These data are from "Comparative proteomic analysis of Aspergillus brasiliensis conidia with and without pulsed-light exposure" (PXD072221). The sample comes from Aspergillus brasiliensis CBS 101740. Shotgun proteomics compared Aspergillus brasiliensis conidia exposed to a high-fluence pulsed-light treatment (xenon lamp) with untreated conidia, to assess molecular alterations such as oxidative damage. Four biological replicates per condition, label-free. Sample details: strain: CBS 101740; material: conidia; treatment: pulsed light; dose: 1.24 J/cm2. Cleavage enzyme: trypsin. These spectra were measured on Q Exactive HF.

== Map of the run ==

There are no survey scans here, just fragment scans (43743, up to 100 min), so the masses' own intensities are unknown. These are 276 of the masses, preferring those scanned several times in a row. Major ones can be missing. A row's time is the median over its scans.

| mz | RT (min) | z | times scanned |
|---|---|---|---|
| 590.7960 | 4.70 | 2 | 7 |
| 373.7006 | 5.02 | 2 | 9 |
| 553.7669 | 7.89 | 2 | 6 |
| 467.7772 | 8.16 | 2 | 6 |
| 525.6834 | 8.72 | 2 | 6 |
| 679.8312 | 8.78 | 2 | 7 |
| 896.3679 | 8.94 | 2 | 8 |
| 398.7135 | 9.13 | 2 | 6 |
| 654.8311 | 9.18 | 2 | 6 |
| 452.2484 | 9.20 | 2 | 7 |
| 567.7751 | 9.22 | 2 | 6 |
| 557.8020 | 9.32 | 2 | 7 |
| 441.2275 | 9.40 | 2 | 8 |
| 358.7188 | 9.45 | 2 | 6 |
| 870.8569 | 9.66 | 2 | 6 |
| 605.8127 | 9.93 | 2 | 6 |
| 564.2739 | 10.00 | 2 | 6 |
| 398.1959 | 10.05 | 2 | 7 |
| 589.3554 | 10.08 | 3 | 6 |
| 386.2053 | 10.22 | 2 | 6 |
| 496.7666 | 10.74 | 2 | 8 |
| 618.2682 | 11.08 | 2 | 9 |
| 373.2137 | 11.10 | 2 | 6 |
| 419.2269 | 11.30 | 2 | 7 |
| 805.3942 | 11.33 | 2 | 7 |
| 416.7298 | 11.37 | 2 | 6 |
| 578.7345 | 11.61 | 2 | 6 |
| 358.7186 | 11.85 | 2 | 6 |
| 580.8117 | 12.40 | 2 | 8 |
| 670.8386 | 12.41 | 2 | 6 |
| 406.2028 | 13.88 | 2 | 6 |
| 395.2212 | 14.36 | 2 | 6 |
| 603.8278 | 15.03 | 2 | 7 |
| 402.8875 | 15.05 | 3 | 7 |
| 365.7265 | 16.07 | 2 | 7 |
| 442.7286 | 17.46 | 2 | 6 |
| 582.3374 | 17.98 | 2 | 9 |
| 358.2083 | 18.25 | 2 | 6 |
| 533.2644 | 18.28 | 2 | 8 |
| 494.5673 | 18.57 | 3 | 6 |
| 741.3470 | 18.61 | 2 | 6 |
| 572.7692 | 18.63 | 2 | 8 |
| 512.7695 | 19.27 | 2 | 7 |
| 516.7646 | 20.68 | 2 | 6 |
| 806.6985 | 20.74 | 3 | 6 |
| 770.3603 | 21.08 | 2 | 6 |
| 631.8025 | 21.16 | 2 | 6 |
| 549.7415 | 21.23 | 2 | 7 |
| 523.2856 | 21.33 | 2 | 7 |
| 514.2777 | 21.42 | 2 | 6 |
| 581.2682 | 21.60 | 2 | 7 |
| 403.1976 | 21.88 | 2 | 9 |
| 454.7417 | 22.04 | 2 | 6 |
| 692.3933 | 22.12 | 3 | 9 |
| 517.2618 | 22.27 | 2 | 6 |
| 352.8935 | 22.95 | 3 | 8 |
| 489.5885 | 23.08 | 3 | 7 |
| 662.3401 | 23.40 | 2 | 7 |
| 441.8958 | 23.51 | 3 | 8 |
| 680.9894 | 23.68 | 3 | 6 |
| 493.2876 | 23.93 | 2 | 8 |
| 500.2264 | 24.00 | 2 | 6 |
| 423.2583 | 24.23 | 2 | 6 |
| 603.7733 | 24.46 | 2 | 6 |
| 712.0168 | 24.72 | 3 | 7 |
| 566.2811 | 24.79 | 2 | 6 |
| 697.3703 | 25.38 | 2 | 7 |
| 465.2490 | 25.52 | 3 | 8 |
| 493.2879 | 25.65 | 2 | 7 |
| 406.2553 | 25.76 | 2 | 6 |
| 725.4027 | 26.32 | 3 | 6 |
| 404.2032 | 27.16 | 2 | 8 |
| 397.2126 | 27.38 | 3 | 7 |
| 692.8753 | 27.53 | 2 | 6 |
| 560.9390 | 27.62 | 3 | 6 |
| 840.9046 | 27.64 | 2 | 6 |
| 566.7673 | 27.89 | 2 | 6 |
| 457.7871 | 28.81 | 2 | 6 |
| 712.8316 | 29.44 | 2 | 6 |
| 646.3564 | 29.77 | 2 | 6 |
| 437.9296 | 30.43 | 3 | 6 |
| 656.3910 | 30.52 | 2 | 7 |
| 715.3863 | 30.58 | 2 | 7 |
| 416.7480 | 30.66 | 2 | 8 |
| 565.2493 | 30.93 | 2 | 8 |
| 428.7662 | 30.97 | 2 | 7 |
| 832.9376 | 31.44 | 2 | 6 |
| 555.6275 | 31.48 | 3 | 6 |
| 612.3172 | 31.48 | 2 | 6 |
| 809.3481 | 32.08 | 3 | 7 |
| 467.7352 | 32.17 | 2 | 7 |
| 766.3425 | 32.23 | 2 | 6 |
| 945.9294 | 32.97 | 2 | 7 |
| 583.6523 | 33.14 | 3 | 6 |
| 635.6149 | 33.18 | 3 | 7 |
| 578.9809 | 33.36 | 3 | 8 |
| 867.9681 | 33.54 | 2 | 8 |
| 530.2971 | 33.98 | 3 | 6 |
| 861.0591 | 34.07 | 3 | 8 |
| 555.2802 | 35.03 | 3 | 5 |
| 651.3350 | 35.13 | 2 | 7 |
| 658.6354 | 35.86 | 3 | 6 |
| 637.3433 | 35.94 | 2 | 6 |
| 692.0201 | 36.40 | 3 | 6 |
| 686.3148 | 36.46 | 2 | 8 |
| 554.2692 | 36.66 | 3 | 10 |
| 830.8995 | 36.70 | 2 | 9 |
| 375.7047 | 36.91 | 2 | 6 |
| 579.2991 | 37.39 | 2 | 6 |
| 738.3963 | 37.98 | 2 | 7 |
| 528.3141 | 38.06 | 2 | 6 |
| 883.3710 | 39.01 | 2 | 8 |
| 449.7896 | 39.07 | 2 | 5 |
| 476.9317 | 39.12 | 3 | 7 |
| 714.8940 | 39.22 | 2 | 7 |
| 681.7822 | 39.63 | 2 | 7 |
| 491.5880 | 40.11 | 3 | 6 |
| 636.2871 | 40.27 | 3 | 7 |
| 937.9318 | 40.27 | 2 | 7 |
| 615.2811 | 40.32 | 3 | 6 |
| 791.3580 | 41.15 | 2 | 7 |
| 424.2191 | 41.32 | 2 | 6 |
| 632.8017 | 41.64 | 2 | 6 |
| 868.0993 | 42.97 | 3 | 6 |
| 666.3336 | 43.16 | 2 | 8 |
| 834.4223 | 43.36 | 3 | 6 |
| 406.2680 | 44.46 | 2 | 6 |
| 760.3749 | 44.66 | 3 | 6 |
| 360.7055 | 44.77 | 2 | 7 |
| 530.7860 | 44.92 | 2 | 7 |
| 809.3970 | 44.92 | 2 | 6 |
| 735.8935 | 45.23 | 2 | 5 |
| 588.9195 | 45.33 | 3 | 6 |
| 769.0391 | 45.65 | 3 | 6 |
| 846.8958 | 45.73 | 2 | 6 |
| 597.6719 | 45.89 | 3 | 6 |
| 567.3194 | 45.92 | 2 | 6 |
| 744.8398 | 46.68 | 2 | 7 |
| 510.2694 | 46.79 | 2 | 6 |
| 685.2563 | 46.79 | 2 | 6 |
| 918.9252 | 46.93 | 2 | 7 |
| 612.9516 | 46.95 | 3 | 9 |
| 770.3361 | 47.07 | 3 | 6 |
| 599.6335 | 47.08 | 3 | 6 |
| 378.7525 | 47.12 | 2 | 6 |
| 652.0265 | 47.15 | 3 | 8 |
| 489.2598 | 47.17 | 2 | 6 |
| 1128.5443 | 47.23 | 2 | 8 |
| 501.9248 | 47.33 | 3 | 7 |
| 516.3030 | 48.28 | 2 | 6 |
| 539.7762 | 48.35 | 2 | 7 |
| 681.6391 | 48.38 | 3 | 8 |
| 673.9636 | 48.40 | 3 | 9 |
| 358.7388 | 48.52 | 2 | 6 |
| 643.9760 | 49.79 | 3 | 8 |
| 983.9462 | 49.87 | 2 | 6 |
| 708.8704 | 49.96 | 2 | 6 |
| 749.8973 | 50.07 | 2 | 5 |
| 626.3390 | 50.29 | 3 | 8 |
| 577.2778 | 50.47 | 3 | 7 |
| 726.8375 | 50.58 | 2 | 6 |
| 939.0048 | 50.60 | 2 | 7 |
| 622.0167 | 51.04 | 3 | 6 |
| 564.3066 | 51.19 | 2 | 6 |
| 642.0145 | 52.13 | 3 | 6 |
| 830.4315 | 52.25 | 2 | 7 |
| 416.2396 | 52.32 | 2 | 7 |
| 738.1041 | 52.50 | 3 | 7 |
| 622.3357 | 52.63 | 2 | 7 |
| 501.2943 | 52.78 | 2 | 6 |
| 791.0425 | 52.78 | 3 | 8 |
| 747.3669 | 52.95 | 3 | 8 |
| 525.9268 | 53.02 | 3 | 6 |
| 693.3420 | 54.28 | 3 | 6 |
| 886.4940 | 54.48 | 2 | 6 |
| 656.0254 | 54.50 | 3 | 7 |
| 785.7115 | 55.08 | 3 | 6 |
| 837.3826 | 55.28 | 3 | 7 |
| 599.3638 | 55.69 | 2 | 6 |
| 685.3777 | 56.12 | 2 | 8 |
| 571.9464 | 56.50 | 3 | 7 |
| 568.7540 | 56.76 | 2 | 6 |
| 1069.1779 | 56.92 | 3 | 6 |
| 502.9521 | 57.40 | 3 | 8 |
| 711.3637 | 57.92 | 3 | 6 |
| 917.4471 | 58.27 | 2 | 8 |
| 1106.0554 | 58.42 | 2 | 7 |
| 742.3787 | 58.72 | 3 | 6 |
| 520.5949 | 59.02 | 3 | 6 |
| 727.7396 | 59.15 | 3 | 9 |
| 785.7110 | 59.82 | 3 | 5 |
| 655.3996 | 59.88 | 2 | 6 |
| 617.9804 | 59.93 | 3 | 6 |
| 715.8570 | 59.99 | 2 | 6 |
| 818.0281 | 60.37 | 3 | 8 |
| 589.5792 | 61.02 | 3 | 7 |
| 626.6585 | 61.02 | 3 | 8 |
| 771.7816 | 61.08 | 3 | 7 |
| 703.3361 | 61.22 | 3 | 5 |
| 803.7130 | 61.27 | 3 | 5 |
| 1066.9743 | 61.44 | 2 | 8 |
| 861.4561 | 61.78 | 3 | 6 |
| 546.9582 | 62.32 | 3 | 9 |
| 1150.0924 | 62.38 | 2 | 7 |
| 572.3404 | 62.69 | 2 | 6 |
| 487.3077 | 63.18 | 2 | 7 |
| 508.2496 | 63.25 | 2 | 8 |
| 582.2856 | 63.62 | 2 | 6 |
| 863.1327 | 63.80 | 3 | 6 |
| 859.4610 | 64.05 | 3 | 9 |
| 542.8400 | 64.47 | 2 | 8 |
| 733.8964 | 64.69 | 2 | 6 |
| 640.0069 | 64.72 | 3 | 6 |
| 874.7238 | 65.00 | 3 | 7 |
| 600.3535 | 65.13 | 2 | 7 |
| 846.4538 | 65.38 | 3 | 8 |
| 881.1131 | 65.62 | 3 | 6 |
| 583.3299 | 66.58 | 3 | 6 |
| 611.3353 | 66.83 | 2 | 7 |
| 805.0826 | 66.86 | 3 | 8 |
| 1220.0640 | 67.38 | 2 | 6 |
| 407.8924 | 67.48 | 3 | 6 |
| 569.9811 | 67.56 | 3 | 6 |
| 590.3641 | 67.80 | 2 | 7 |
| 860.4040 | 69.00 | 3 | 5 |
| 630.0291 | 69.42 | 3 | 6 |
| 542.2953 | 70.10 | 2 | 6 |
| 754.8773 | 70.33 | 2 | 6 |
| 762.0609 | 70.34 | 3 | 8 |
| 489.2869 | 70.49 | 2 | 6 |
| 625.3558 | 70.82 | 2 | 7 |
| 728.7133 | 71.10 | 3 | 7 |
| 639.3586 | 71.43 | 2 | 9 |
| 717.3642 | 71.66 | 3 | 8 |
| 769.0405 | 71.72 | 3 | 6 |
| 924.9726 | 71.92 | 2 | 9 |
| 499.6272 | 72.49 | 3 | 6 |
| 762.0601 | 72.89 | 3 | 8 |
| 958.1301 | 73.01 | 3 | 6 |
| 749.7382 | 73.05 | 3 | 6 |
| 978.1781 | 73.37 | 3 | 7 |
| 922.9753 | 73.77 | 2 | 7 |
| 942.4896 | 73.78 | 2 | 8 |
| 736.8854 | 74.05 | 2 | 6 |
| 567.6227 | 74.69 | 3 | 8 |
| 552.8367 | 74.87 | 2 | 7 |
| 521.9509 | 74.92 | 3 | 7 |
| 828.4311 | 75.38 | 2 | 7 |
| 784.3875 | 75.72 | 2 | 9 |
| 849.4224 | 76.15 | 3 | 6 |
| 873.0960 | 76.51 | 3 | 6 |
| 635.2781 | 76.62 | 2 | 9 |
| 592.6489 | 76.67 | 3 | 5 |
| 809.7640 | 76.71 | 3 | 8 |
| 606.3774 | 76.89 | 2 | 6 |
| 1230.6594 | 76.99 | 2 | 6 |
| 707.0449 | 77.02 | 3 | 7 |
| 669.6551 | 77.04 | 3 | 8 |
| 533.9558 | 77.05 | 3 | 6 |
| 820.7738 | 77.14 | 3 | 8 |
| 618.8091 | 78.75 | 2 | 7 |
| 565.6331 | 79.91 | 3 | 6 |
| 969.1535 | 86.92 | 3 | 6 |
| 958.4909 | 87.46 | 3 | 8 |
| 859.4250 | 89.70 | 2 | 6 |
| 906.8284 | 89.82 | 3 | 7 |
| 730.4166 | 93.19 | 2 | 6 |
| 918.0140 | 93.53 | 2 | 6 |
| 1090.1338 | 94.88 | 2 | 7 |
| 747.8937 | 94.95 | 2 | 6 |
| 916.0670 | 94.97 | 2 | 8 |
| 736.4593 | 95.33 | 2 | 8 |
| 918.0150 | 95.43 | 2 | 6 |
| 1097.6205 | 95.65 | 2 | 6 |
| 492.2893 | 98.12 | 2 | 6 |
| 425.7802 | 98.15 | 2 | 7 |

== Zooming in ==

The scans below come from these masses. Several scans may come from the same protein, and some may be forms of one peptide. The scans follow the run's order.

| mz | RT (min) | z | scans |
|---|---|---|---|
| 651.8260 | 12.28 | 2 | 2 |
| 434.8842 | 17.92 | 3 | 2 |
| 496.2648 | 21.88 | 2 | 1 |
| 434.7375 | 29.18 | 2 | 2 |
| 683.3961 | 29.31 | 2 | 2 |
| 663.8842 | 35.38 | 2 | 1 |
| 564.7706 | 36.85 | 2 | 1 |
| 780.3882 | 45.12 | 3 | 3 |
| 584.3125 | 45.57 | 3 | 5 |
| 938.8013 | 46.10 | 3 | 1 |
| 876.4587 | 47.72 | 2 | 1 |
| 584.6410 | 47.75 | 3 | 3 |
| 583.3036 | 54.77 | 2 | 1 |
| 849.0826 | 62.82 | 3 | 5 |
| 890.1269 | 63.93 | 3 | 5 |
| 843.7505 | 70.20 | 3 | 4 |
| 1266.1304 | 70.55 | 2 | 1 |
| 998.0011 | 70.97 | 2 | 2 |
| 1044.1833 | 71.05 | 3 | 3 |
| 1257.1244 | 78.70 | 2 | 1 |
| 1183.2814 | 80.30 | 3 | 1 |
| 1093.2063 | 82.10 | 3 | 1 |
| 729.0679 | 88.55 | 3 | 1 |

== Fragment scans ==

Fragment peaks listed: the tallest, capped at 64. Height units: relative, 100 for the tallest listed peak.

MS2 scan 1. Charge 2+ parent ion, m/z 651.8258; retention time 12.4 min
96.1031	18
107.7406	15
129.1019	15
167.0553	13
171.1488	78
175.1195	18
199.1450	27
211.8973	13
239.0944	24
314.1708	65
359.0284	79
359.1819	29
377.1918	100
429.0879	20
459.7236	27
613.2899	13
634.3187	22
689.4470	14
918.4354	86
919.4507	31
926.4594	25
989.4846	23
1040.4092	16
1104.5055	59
Peaks accounted for: y(2) = 377.1918, y(7) = 918.4354, a(2) = 171.1488, b(3) = 314.1708, y(9) = 1104.5055, y(2)-18 = 359.1819, b(2) = 199.1450, y(7)^2 = 459.7236, b(9) = 926.4594, y(8) = 989.4846, y(1) = 175.1195
Candidate: VVDAPSNKDW(+15.99)R
Posterior probability: 90%
Protein: Glyceraldehyde-3-phosphate dehydrogenase (ASPBRDRAFT_196232, A0A1L9UKG1)

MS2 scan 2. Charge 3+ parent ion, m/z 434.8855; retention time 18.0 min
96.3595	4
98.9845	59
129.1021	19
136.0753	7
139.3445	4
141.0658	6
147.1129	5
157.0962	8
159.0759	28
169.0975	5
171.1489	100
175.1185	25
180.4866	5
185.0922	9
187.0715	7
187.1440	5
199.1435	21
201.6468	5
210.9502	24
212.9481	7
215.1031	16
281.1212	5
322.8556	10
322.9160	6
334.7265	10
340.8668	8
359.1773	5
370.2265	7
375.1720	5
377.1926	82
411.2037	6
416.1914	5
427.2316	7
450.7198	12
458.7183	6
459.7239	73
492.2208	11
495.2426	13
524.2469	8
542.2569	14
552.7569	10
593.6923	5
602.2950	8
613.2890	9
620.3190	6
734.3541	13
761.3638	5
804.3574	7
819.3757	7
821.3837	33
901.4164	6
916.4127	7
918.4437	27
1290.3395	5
The same neutral mass as scan 1, in a different charge state, but 6 min later. Recurring here: that scan's b(2), y(1), y(2), y(7) and y(7)^2.
Peaks accounted for: a(2) = 171.1489, y(2) = 377.1926, y(7)^2 = 459.7239, y(6) = 821.3837, int DA-28 = 159.0759, y(7) = 918.4437, y(1) = 175.1185, b(2) = 199.1435, int VD = 215.1031, int PSNKD = 542.2569, y(8)^2 = 495.2426, y(5) = 734.3541, y(7)-18^2 = 450.7198, y(3) = 492.2208, y(9)^2 = 552.7569, int PS = 185.0922, int PS-28 = 157.0962, y(10)^2 = 602.2950, y(6)-17 = 804.3574, int DA = 187.0715, int PSNK = 427.2316, y(6)^2 = 411.2037, y(7)-17 = 901.4164, y(4) = 620.3190, int AP = 169.0975
Candidate: VVDAPSNKDW(+15.99)R
Posterior probability: 90%
Protein: Glyceraldehyde-3-phosphate dehydrogenase (ASPBRDRAFT_196232, A0A1L9UKG1)

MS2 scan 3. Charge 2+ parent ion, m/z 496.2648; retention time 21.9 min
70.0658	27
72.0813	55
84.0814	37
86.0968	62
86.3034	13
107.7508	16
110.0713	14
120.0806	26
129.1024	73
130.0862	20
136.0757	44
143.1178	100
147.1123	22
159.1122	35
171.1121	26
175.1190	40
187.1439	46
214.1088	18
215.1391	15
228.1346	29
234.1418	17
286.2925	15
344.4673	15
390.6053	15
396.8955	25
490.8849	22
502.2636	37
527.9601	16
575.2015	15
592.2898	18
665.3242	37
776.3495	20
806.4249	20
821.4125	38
Peaks accounted for: a(2) = 143.1178, immonium V = 72.0813, immonium Y = 136.0757, y(1) = 175.1190, y(7) = 821.4125, y(4) = 502.2636, y(5) = 665.3242, b(3) = 228.1346, immonium P = 70.0658, b(2) = 171.1121
Candidate: AVGVYPTER
Posterior probability: 85%
Protein: IMP-specific 5'-nucleotidase 1 (ASPBRDRAFT_210144, A0A1L9U987)

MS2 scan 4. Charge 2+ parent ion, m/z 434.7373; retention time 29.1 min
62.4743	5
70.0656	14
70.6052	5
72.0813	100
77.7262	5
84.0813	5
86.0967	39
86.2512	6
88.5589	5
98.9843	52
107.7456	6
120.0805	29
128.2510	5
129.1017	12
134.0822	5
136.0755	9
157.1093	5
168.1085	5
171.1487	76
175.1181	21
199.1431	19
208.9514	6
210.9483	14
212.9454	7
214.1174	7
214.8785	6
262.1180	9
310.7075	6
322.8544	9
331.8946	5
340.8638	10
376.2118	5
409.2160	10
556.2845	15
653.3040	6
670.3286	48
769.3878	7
Peaks accounted for: immonium V = 72.0813, a(2) = 171.1487, y(5) = 670.3286, immonium F = 120.0805, y(1) = 175.1181, b(2) = 199.1431, y(4) = 556.2845, y(3) = 409.2160, immonium Y = 136.0755, int NF = 262.1180, y(6) = 769.3878, int VN = 214.1174, y(5)-17 = 653.3040, y(1)-18 = 157.1093
Candidate: VVNFYAR
Posterior probability: 99%
Protein: Mitochondrial F1F0 ATP synthase subunit F (ASPBRDRAFT_50990, A0A1L9V317)

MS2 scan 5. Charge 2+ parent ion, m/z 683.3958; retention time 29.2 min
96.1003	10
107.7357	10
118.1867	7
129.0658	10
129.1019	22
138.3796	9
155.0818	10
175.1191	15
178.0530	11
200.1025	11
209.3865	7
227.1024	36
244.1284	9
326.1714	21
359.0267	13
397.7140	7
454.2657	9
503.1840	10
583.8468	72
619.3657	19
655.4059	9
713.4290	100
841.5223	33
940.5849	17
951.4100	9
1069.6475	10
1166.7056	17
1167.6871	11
Peaks accounted for: y(7) = 713.4290, y(11)^2 = 583.8468, int PE = 227.1024, y(8) = 841.5223, int PEV = 326.1714, y(12)^2 = 619.3657, y(9) = 940.5849, y(1) = 175.1191, b(3) = 200.1025, b(2) = 129.0658, int PEVK = 454.2657
Candidate: GAAPEVKPTGIIGR
Posterior probability: 99%
Protein: Mitochondrial F1F0 ATP synthase subunit F (ASPBRDRAFT_50990, A0A1L9V317)

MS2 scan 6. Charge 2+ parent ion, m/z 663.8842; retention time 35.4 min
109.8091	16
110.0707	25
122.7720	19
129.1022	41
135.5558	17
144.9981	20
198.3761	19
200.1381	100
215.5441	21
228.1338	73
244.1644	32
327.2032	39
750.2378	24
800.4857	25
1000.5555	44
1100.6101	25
Peaks accounted for: a(2) = 200.1381, b(2) = 228.1338, y(9) = 1000.5555, y(1)-18 = 129.1022, b(3) = 327.2032, y(2) = 244.1644, y(7) = 800.4857
Candidate: NLVAEVSIKEPK
Posterior probability: 90%
Protein: Pyrimidine-specific carbamoyl phosphate synthase-aspartate carbamoyl transferase (ASPBRDRAFT_28713, A0A1L9UPP6)

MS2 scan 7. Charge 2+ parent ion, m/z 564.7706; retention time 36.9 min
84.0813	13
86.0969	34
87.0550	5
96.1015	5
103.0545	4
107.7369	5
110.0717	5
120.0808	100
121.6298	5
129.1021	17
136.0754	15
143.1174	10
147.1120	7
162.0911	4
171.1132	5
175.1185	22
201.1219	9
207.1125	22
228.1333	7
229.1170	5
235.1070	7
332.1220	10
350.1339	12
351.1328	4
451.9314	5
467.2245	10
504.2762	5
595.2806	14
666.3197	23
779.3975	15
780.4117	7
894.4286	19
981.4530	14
Peaks accounted for: immonium F = 120.0808, immonium L/I = 86.0969, y(5) = 666.3197, y(1) = 175.1185, a(2) = 207.1125, y(7) = 894.4286, y(6) = 779.3975, immonium Y = 136.0754, y(8) = 981.4530, y(4) = 595.2806, b(3) = 350.1339, y(3) = 467.2245, b(3)-18 = 332.1220, int DL-28 = 201.1219, b(2) = 235.1070, int DL = 229.1170
Candidate: FSDLAQYER
Posterior probability: 99%
Protein: Pyrimidine-specific carbamoyl phosphate synthase-aspartate carbamoyl transferase (ASPBRDRAFT_28713, A0A1L9UPP6)

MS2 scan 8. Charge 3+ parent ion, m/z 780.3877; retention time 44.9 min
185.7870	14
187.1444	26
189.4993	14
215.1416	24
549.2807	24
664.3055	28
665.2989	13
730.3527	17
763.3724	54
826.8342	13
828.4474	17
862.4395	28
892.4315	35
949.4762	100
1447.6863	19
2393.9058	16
Peaks accounted for: y(8) = 949.4762, y(6) = 763.3724, b(8) = 892.4315, y(7) = 862.4395, y(5) = 664.3055, a(2) = 187.1444, b(2) = 215.1416, y(4) = 549.2807, b(14)-18^2 = 730.3527
Candidate: LTGM(+15.99)AM(+15.99)RVPTSNVSVVDLTC(+57.02)R
Posterior probability: 90%
Protein: Glyceraldehyde-3-phosphate dehydrogenase (ASPBRDRAFT_196232, A0A1L9UKG1)

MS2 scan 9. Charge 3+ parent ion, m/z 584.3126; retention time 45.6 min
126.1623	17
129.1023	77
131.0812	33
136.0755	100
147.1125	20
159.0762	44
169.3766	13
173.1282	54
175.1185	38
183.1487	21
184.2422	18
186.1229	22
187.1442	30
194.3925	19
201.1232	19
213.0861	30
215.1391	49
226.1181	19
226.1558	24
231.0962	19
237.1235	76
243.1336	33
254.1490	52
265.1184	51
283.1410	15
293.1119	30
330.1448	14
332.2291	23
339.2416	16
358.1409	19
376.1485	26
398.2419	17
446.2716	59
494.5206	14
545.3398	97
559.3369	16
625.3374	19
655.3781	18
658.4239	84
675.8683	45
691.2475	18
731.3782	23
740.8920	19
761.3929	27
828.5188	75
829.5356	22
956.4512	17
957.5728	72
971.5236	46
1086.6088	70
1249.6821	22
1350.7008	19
Peaks accounted for: immonium Y = 136.0755, y(5) = 545.3398, y(6) = 658.4239, y(1)-18 = 129.1023, int TY-28 = 237.1235, y(9) = 957.5728, y(10) = 1086.6088, y(4) = 446.2716, b(3)-18 = 254.1490, int TY = 265.1184, int TI = 215.1391, y(12)^2 = 675.8683, b(2) = 159.0762, a(2) = 131.0812, int IE = 243.1336, int ET-18 = 213.0861, int TI-28 = 187.1442, int YE = 293.1119, y(13)-18^2 = 731.3782, y(3) = 332.2291, int GK = 186.1229, y(11) = 1249.6821, y(1) = 147.1125, int ET = 231.0962, y(11)^2 = 625.3374
Candidate: GTIETYEEGLIVNGKK
Posterior probability: 99%
Protein: Glyceraldehyde-3-phosphate dehydrogenase (ASPBRDRAFT_196232, A0A1L9UKG1)

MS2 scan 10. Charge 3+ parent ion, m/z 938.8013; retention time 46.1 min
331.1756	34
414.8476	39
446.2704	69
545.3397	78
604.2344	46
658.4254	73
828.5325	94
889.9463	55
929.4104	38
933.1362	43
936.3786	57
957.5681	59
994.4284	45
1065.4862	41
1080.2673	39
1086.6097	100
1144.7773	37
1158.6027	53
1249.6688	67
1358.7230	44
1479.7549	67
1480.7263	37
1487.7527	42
Against scan 9, the neutral mass is about 1063.47 Da heavier. The peaks in common include scan 9's y(4), y(5), y(6), y(9), y(10) and y(11).
Peaks accounted for: y(10) = 1086.6097, y(8) = 828.5325, y(5) = 545.3397, y(6) = 658.4254, y(4) = 446.2704, y(11) = 1249.6688, y(13) = 1479.7549, y(9) = 957.5681, b(8) = 936.3786, b(5) = 604.2344, parent-17^3 = 933.1362, b(16)^2 = 929.4104
Candidate: YDSTHGQFKGTIETYEEGLIVNGKK
Posterior probability: 90%
Protein: Glyceraldehyde-3-phosphate dehydrogenase (ASPBRDRAFT_196232, A0A1L9UKG1)

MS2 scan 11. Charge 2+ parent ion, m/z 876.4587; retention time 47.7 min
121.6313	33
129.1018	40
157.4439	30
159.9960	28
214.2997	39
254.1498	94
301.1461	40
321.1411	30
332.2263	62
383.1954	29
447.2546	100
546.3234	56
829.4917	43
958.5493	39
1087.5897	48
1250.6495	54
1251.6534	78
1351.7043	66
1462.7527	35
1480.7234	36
Relative to scan 9, the neutral mass is about 0.99 Da heavier. The peaks in common include scan 9's y(3). Shifted by that mass: that scan's y(4) to 447.2546, y(5) to 546.3234, y(9) to 958.5493, y(10) to 1087.5897, y(11) to 1250.6495.
Peaks accounted for: y(4) = 447.2546, b(3)-18 = 254.1498, y(11) iso1 = 1251.6534, y(12) = 1351.7043, y(3) = 332.2263, y(5) = 546.3234, y(11) = 1250.6495, y(10) = 1087.5897, y(8) = 829.4917, int N(+0.98)GK = 301.1461, y(1)-18 = 129.1018, y(9) = 958.5493, y(13) = 1480.7234, y(13)-18 = 1462.7527, b(4)-18 = 383.1954
Candidate: GTIETYEEGLIVN(+0.98)GKK
Posterior probability: 99%
Protein: Glyceraldehyde-3-phosphate dehydrogenase (ASPBRDRAFT_196232, A0A1L9UKG1)

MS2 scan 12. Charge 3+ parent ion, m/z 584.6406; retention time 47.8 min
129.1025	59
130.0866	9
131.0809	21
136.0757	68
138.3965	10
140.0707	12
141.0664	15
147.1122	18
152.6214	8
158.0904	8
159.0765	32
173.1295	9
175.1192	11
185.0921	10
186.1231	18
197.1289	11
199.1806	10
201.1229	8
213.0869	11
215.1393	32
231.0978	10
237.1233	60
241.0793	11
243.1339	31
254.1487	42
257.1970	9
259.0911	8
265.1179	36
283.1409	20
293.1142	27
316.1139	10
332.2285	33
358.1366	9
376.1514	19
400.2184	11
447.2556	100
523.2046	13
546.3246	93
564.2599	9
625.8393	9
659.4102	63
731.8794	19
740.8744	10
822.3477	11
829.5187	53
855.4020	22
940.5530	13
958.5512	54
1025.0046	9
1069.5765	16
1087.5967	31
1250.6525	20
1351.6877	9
The same neutral mass as scan 11, at another charge and at about the same time. The peaks in common include scan 11's y(3), y(4), y(5), y(9), y(10), y(11) and y(12).
Peaks accounted for: y(4) = 447.2556, y(5) = 546.3246, immonium Y = 136.0757, y(6) = 659.4102, int TY-28 = 237.1233, y(1)-18 = 129.1025, y(9) = 958.5512, y(8) = 829.5187, b(3)-18 = 254.1487, int TY = 265.1179, y(3) = 332.2285, b(2) = 159.0765, int TI = 215.1393, int IE = 243.1339, y(10) = 1087.5967, int YE = 293.1142, a(2) = 131.0809, y(11) = 1250.6525, y(13)-18^2 = 731.8794, y(1) = 147.1122, int GK = 186.1231, y(10)-18 = 1069.5765, b(2)-18 = 141.0664, int ETYE = 523.2046, y(9)-18 = 940.5530, int EE-18 = 241.0793, int ET-18 = 213.0869, int VN(+0.98)GK = 400.2184, int TI-18 = 197.1289, y(13)^2 = 740.8744, int ET = 231.0978, int EEG = 316.1139, y(1)-17 = 130.0866, y(11)^2 = 625.8393, y(12) = 1351.6877, y(2)-18 = 257.1970, int EE = 259.0911
Candidate: GTIETYEEGLIVN(+0.98)GKK
Posterior probability: 99%
Protein: Glyceraldehyde-3-phosphate dehydrogenase (ASPBRDRAFT_196232, A0A1L9UKG1)

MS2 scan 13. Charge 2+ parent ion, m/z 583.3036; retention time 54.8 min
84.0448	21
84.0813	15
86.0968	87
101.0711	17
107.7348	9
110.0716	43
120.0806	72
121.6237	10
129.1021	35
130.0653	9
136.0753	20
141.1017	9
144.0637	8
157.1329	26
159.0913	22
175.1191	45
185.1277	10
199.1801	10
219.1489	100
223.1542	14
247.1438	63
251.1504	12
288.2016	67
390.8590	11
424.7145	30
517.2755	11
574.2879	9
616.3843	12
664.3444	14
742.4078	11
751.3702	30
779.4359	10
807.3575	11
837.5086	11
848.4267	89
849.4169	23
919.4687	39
Peaks accounted for: a(2) = 219.1489, y(7) = 848.4267, immonium L/I = 86.0968, immonium F = 120.0806, y(2) = 288.2016, b(2) = 247.1438, y(1) = 175.1191, y(8) = 919.4687, y(7)^2 = 424.7145, y(6) = 751.3702, y(5) = 664.3444, y(4) = 517.2755, parent-18^2 = 574.2879
Candidate: FVAPSFNDIR
Posterior probability: 99%
Protein: IMP-specific 5'-nucleotidase 1 (ASPBRDRAFT_210144, A0A1L9U987)

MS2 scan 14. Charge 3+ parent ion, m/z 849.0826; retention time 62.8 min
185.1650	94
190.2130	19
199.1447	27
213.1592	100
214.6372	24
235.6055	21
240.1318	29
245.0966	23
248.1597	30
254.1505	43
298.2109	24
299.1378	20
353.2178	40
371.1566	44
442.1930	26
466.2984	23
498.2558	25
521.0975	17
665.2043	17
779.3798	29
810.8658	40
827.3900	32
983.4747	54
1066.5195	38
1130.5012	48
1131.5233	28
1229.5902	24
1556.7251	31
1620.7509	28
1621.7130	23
Peaks accounted for: b(2) = 213.1592, a(2) = 185.1650, y(9) = 983.4747, y(10) = 1130.5012, int PSAD = 371.1566, y(14)^2 = 810.8658, y(10)-64 = 1066.5195, y(7) = 827.3900, y(2) = 248.1597, y(14) = 1620.7509, int PSADA = 442.1930, y(4) = 498.2558, y(11) = 1229.5902, b(5)-18 = 466.2984, int PM(+15.99) = 245.0966
Candidate: VIISAPSADAPM(+15.99)FVM(+15.99)GVNNTSYTK
Posterior probability: 90%
Protein: Glyceraldehyde-3-phosphate dehydrogenase (ASPBRDRAFT_196232, A0A1L9UKG1)

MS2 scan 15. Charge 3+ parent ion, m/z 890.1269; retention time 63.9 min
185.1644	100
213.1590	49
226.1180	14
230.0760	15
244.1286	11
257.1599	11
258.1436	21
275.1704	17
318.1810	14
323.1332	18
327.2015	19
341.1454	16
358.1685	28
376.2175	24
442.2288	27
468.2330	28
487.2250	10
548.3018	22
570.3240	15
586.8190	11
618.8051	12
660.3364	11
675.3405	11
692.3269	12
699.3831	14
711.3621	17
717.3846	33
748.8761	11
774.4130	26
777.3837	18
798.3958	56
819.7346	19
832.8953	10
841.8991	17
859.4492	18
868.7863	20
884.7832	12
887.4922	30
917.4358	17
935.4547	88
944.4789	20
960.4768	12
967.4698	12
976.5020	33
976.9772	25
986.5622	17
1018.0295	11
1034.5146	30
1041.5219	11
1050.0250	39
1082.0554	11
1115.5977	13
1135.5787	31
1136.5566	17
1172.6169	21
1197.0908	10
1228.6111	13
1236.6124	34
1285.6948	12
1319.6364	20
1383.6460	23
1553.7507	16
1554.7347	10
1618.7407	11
Peaks accounted for: a(2) = 185.1644, y(8) = 935.4547, y(7) = 798.3958, b(2) = 213.1590, y(19)^2 = 1050.0250, y(11) = 1236.6124, b(6) = 717.3846, y(18)^2 = 976.5020, y(10) = 1135.5787, y(9) = 1034.5146, b(8) = 887.4922, int NDK = 358.1685, y(8)^2 = 468.2330, b(4) = 442.2288, b(7) = 774.4130, y(3) = 376.2175, y(12) = 1383.6460, y(5) = 548.3018, b(11) = 1172.6169, y(2)-17 = 258.1436, parent-64^3 = 868.7863, b(3) = 327.2015, y(14)^2 = 777.3837, b(9) = 986.5622, y(8)-18 = 917.4358, y(2) = 275.1704, y(15)^2 = 841.8991, y(6) = 711.3621, y(14) = 1553.7507, b(5) = 570.3240, int ND = 230.0760, int FGI = 318.1810, b(6)-18 = 699.3831, y(22)^2 = 1228.6111, b(10) = 1115.5977, y(18)-18^2 = 967.4698, b(12) = 1285.6948, y(12)^2 = 692.3269, y(11)^2 = 618.8051, y(19)-17^2 = 1041.5219, int DK = 244.1286, y(19)-64^2 = 1018.0295, b(11)^2 = 586.8190, y(2)-18 = 257.1599, y(13)^2 = 748.8761, int VHSY = 487.2250, y(15)-18^2 = 832.8953
Candidate: VINDKFGIVEGLM(+15.99)TTVHSYTATQK
Posterior probability: 99%
Protein: Glyceraldehyde-3-phosphate dehydrogenase (ASPBRDRAFT_196232, A0A1L9UKG1)

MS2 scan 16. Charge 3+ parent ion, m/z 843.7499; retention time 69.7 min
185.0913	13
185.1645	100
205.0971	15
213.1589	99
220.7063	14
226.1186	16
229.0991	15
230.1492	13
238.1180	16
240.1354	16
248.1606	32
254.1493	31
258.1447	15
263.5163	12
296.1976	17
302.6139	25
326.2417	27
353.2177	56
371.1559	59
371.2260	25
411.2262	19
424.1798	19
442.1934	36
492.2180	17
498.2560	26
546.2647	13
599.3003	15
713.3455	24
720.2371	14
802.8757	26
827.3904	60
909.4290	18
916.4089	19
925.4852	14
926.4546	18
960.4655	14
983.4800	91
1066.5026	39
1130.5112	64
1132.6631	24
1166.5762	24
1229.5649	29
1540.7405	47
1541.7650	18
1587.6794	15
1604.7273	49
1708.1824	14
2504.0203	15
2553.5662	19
Compared with scan 14, the neutral mass is about 16.00 Da lighter. Shared peaks include scan 14's b(2), y(2), y(4), y(7), y(9), y(10) and y(11). Moved by the same mass, divided by the ion's charge: scan 14's y(14) to 1604.7273, y(14)^2 to 802.8757.
Peaks accounted for: a(2) = 185.1645, b(2) = 213.1589, y(9) = 983.4800, y(10) = 1130.5112, y(7) = 827.3904, int PSAD = 371.1559, y(14) = 1604.7273, y(14)-64 = 1540.7405, int PSADA = 442.1934, y(2) = 248.1606, y(11) = 1229.5649, b(3) = 326.2417, y(14)^2 = 802.8757, y(4) = 498.2560, y(6) = 713.3455, y(3) = 411.2262, y(8) = 926.4546, y(8)-17 = 909.4290, int PM = 229.0991, y(5) = 599.3003, b(10) = 925.4852, int PS = 185.0913, y(2)-18 = 230.1492
Candidate: VIISAPSADAPMFVM(+15.99)GVNNTSYTK
Posterior probability: 99%
Protein: Glyceraldehyde-3-phosphate dehydrogenase (ASPBRDRAFT_196232, A0A1L9UKG1)

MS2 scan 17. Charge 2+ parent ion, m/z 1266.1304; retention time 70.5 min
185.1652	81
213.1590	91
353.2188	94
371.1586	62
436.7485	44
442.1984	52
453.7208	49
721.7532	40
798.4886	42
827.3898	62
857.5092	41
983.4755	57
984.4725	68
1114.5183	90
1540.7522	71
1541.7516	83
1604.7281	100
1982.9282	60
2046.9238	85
Peaks accounted for: y(14) = 1604.7281, b(2) = 213.1590, y(10) = 1114.5183, a(2) = 185.1652, y(9) iso1 = 984.4725, y(7) = 827.3898, y(9) = 983.4755
Candidate: VIISAPSADAPM(+15.99)FVMGVNNTSYTK at M+2
Posterior probability: 60%
Protein: Glyceraldehyde-3-phosphate dehydrogenase (ASPBRDRAFT_196232, A0A1L9UKG1), if the peptide is right

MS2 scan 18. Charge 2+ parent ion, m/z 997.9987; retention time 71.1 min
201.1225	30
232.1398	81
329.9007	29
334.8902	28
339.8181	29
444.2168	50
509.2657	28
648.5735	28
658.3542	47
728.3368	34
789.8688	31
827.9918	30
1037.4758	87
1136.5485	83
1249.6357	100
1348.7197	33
Peaks accounted for: y(11) = 1249.6357, y(9) = 1037.4758, y(10) = 1136.5485, y(2) = 232.1398, y(4) = 444.2168, y(6) = 658.3542, b(7)-18 = 728.3368, y(12) = 1348.7197, b(2) = 201.1225
Candidate: LSEDTTVLVESYTLPDGR
Posterior probability: 90%
Protein: Actin-related protein 2 (ASPBRDRAFT_671079, A0A1L9UPG0)

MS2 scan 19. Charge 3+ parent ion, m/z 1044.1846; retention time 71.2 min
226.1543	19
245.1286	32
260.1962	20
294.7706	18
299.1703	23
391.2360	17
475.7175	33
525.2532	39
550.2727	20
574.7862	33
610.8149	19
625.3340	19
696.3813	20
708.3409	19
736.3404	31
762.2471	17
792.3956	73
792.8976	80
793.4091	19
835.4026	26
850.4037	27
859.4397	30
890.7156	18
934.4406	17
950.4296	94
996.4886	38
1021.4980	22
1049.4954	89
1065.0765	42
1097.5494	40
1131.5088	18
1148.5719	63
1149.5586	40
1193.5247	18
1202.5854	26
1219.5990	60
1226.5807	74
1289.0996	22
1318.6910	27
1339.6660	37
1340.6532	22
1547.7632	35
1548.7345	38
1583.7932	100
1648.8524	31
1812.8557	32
Peaks accounted for: y(13) = 1583.7932, b(9) = 950.4296, b(10) = 1049.4954, y(13)^2 iso1 = 792.8976, y(10) = 1226.5807, y(13)^2 = 792.3956, b(11) = 1148.5719, b(12) = 1219.5990, y(9) = 1097.5494, b(10)^2 = 525.2532, y(8) = 996.4886, y(11) = 1339.6660, b(9)^2 = 475.7175, b(11)^2 = 574.7862, int PF = 245.1286, y(15) = 1812.8557, b(7) = 736.3404, y(7) = 859.4397, b(8) = 835.4026, b(12)-17 = 1202.5854, b(3) = 299.1703, a(10) = 1021.4980, b(24)^2 = 1289.0996, y(2) = 260.1962, b(5) = 550.2727, y(6) = 696.3813, y(5) = 625.3340, b(14)-17^2 = 708.3409, y(3) = 391.2360
Candidate: NAINHGEVDVVAVNDPFIETHYAAYMLK
Posterior probability: 99%
Protein: Glyceraldehyde-3-phosphate dehydrogenase (ASPBRDRAFT_196232, A0A1L9UKG1)

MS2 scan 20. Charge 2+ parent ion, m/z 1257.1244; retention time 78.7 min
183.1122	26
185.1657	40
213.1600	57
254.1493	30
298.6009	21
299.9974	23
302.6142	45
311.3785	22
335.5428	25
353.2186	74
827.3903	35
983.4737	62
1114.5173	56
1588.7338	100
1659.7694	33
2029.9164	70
Relative to scan 16, the neutral mass is about 15.99 Da lighter. The peaks in common include that scan's b(2), y(7) and y(9). Shifted by that mass: that scan's y(10) to 1114.5173, y(14) to 1588.7338.
Peaks accounted for: y(14) = 1588.7338, y(19) = 2029.9164, y(9) = 983.4737, b(2) = 213.1600, y(10) = 1114.5173, a(2) = 185.1657, y(7) = 827.3903, y(15) = 1659.7694
Candidate: VIISAPSADAPMFVMGVNNTSYTK
Posterior probability: 90%
Protein: Glyceraldehyde-3-phosphate dehydrogenase (ASPBRDRAFT_196232, A0A1L9UKG1)

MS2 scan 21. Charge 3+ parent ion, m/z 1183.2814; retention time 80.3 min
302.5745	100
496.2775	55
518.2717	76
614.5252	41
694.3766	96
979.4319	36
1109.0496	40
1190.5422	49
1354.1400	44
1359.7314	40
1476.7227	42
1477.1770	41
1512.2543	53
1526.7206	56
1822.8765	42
Peaks accounted for: b(12)^2 = 694.3766, b(8)^2 = 518.2717, y(4) = 496.2775, b(27)^2 = 1476.7227, b(20)^2 = 1109.0496
Candidate: IRFFAERDPAAIPWSTTGAEYVVESTGVFTTK at M+1
Posterior probability: 60%
Protein: Glyceraldehyde-3-phosphate dehydrogenase (ASPBRDRAFT_196232, A0A1L9UKG1), if the peptide is right

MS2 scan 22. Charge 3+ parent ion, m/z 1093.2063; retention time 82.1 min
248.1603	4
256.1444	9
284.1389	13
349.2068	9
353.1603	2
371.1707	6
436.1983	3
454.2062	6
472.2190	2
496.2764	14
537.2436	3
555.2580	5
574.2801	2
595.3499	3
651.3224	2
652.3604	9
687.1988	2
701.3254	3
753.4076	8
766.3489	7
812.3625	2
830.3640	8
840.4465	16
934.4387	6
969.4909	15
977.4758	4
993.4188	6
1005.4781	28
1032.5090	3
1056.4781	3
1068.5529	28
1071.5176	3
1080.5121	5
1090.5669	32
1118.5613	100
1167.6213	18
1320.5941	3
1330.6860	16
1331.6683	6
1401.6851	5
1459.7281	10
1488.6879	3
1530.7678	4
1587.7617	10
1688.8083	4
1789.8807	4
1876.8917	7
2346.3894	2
Peaks accounted for: b(10) = 1118.5613, a(10) = 1090.5669, y(10) = 1068.5529, b(9) = 1005.4781, y(11) = 1167.6213, y(12) = 1330.6860, y(8) = 840.4465, y(9) = 969.4909, y(4) = 496.2764, int PW = 284.1389, y(13) = 1459.7281, y(15) = 1587.7617, int PW-28 = 256.1444, y(3) = 349.2068, y(6) = 652.3604, y(7) = 753.4076, b(6) = 766.3489, y(18) = 1876.8917, int PWS = 371.1707, b(8) = 934.4387, b(12) = 1401.6851, y(20)^2 = 1080.5121, a(9) = 977.4758, y(14) = 1530.7678, y(2) = 248.1603, y(16) = 1688.8083, y(17) = 1789.8807, y(5) = 595.3499, y(20)-18^2 = 1071.5176, b(5) = 651.3224, int PWS-18 = 353.1603, int PWST = 472.2190
Candidate: FFAERDPAAIPWSTTGAEYVVESTGVFTTK
Posterior probability: 99%
Protein: Glyceraldehyde-3-phosphate dehydrogenase (ASPBRDRAFT_196232, A0A1L9UKG1)

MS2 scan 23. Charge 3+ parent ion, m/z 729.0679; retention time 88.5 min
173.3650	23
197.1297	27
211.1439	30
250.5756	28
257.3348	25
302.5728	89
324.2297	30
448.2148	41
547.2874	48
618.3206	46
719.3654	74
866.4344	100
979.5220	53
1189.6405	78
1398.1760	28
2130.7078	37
Peaks accounted for: y(8) = 866.4344, y(7) = 719.3654, y(9) = 979.5220, y(5) = 547.2874, y(6) = 618.3206, y(4) = 448.2148, int LP = 211.1439, int LPL = 324.2297, int PV = 197.1297
Candidate: ASPVAGIAESLPLLFTAVSEGR
Posterior probability: 90%
Protein: Pyrimidine-specific carbamoyl phosphate synthase-aspartate carbamoyl transferase (ASPBRDRAFT_28713, A0A1L9UPP6)

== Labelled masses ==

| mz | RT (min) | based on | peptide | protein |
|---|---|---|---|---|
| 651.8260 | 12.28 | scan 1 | VVDAPSNKDW(+15.99)R | Glyceraldehyde-3-phosphate dehydrogenase (A0A1L9UKG1) |
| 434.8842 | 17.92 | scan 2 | VVDAPSNKDW(+15.99)R | Glyceraldehyde-3-phosphate dehydrogenase (A0A1L9UKG1) |
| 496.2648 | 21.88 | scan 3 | AVGVYPTER | IMP-specific 5'-nucleotidase 1 (A0A1L9U987) |
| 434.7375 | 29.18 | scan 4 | VVNFYAR | Mitochondrial F1F0 ATP synthase subunit F (A0A1L9V317) |
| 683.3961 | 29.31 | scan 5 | GAAPEVKPTGIIGR | Mitochondrial F1F0 ATP synthase subunit F (A0A1L9V317) |
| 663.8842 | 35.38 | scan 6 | NLVAEVSIKEPK | Pyrimidine-specific carbamoyl phosphate synthase-aspartate carbamoyl transferase (A0A1L9UPP6) |
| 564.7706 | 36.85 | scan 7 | FSDLAQYER | Pyrimidine-specific carbamoyl phosphate synthase-aspartate carbamoyl transferase (A0A1L9UPP6) |
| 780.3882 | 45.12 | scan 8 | LTGM(+15.99)AM(+15.99)RVPTSNVSVVDLTC(+57.02)R | Glyceraldehyde-3-phosphate dehydrogenase (A0A1L9UKG1) |
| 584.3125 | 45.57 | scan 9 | GTIETYEEGLIVNGKK | Glyceraldehyde-3-phosphate dehydrogenase (A0A1L9UKG1) |
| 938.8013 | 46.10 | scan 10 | YDSTHGQFKGTIETYEEGLIVNGKK | Glyceraldehyde-3-phosphate dehydrogenase (A0A1L9UKG1) |
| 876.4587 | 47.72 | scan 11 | GTIETYEEGLIVN(+0.98)GKK | Glyceraldehyde-3-phosphate dehydrogenase (A0A1L9UKG1) |
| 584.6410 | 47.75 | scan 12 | GTIETYEEGLIVN(+0.98)GKK | Glyceraldehyde-3-phosphate dehydrogenase (A0A1L9UKG1) |
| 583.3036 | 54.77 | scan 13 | FVAPSFNDIR | IMP-specific 5'-nucleotidase 1 (A0A1L9U987) |
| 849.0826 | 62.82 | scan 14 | VIISAPSADAPM(+15.99)FVM(+15.99)GVNNTSYTK | Glyceraldehyde-3-phosphate dehydrogenase (A0A1L9UKG1) |
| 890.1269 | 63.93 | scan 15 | VINDKFGIVEGLM(+15.99)TTVHSYTATQK | Glyceraldehyde-3-phosphate dehydrogenase (A0A1L9UKG1) |
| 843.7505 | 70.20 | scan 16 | VIISAPSADAPMFVM(+15.99)GVNNTSYTK | Glyceraldehyde-3-phosphate dehydrogenase (A0A1L9UKG1) |
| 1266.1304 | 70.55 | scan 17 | VIISAPSADAPM(+15.99)FVMGVNNTSYTK at M+2 (uncertain) | Glyceraldehyde-3-phosphate dehydrogenase (A0A1L9UKG1), if the peptide is right |
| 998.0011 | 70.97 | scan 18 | LSEDTTVLVESYTLPDGR | Actin-related protein 2 (A0A1L9UPG0) |
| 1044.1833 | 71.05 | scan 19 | NAINHGEVDVVAVNDPFIETHYAAYMLK | Glyceraldehyde-3-phosphate dehydrogenase (A0A1L9UKG1) |
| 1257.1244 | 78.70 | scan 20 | VIISAPSADAPMFVMGVNNTSYTK | Glyceraldehyde-3-phosphate dehydrogenase (A0A1L9UKG1) |
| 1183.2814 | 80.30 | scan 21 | IRFFAERDPAAIPWSTTGAEYVVESTGVFTTK at M+1 (uncertain) | Glyceraldehyde-3-phosphate dehydrogenase (A0A1L9UKG1), if the peptide is right |
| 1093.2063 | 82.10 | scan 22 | FFAERDPAAIPWSTTGAEYVVESTGVFTTK | Glyceraldehyde-3-phosphate dehydrogenase (A0A1L9UKG1) |
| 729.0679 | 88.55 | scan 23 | ASPVAGIAESLPLLFTAVSEGR | Pyrimidine-specific carbamoyl phosphate synthase-aspartate carbamoyl transferase (A0A1L9UPP6) |

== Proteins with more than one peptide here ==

- Scans 1, 2, 8, 9, 10, 11, 12, 14, 15, 16, 19, 20 and 22: 8 peptides of Glyceraldehyde-3-phosphate dehydrogenase (ASPBRDRAFT_196232, A0A1L9UKG1). These scans cover residues 20-72, 75-104, 118-141, 162-196 and 227-247 of its 336 residues. Scans 17 and 21 may belong here too.
- Scans 3 and 13: 2 peptides of IMP-specific 5'-nucleotidase 1 (ASPBRDRAFT_210144, A0A1L9U987). These scans cover residues 121-130 and 296-304 of its 418 residues.
- Scans 4 and 5: 2 peptides of Mitochondrial F1F0 ATP synthase subunit F (ASPBRDRAFT_50990, A0A1L9V317). These scans cover residues 35-41 and 45-58 of its 153 residues.
- Scans 6, 7 and 23: 3 peptides of Pyrimidine-specific carbamoyl phosphate synthase-aspartate carbamoyl transferase (ASPBRDRAFT_28713, A0A1L9UPP6). These scans cover residues 237-248, 1773-1794 and 2187-2195 of its 2259 residues.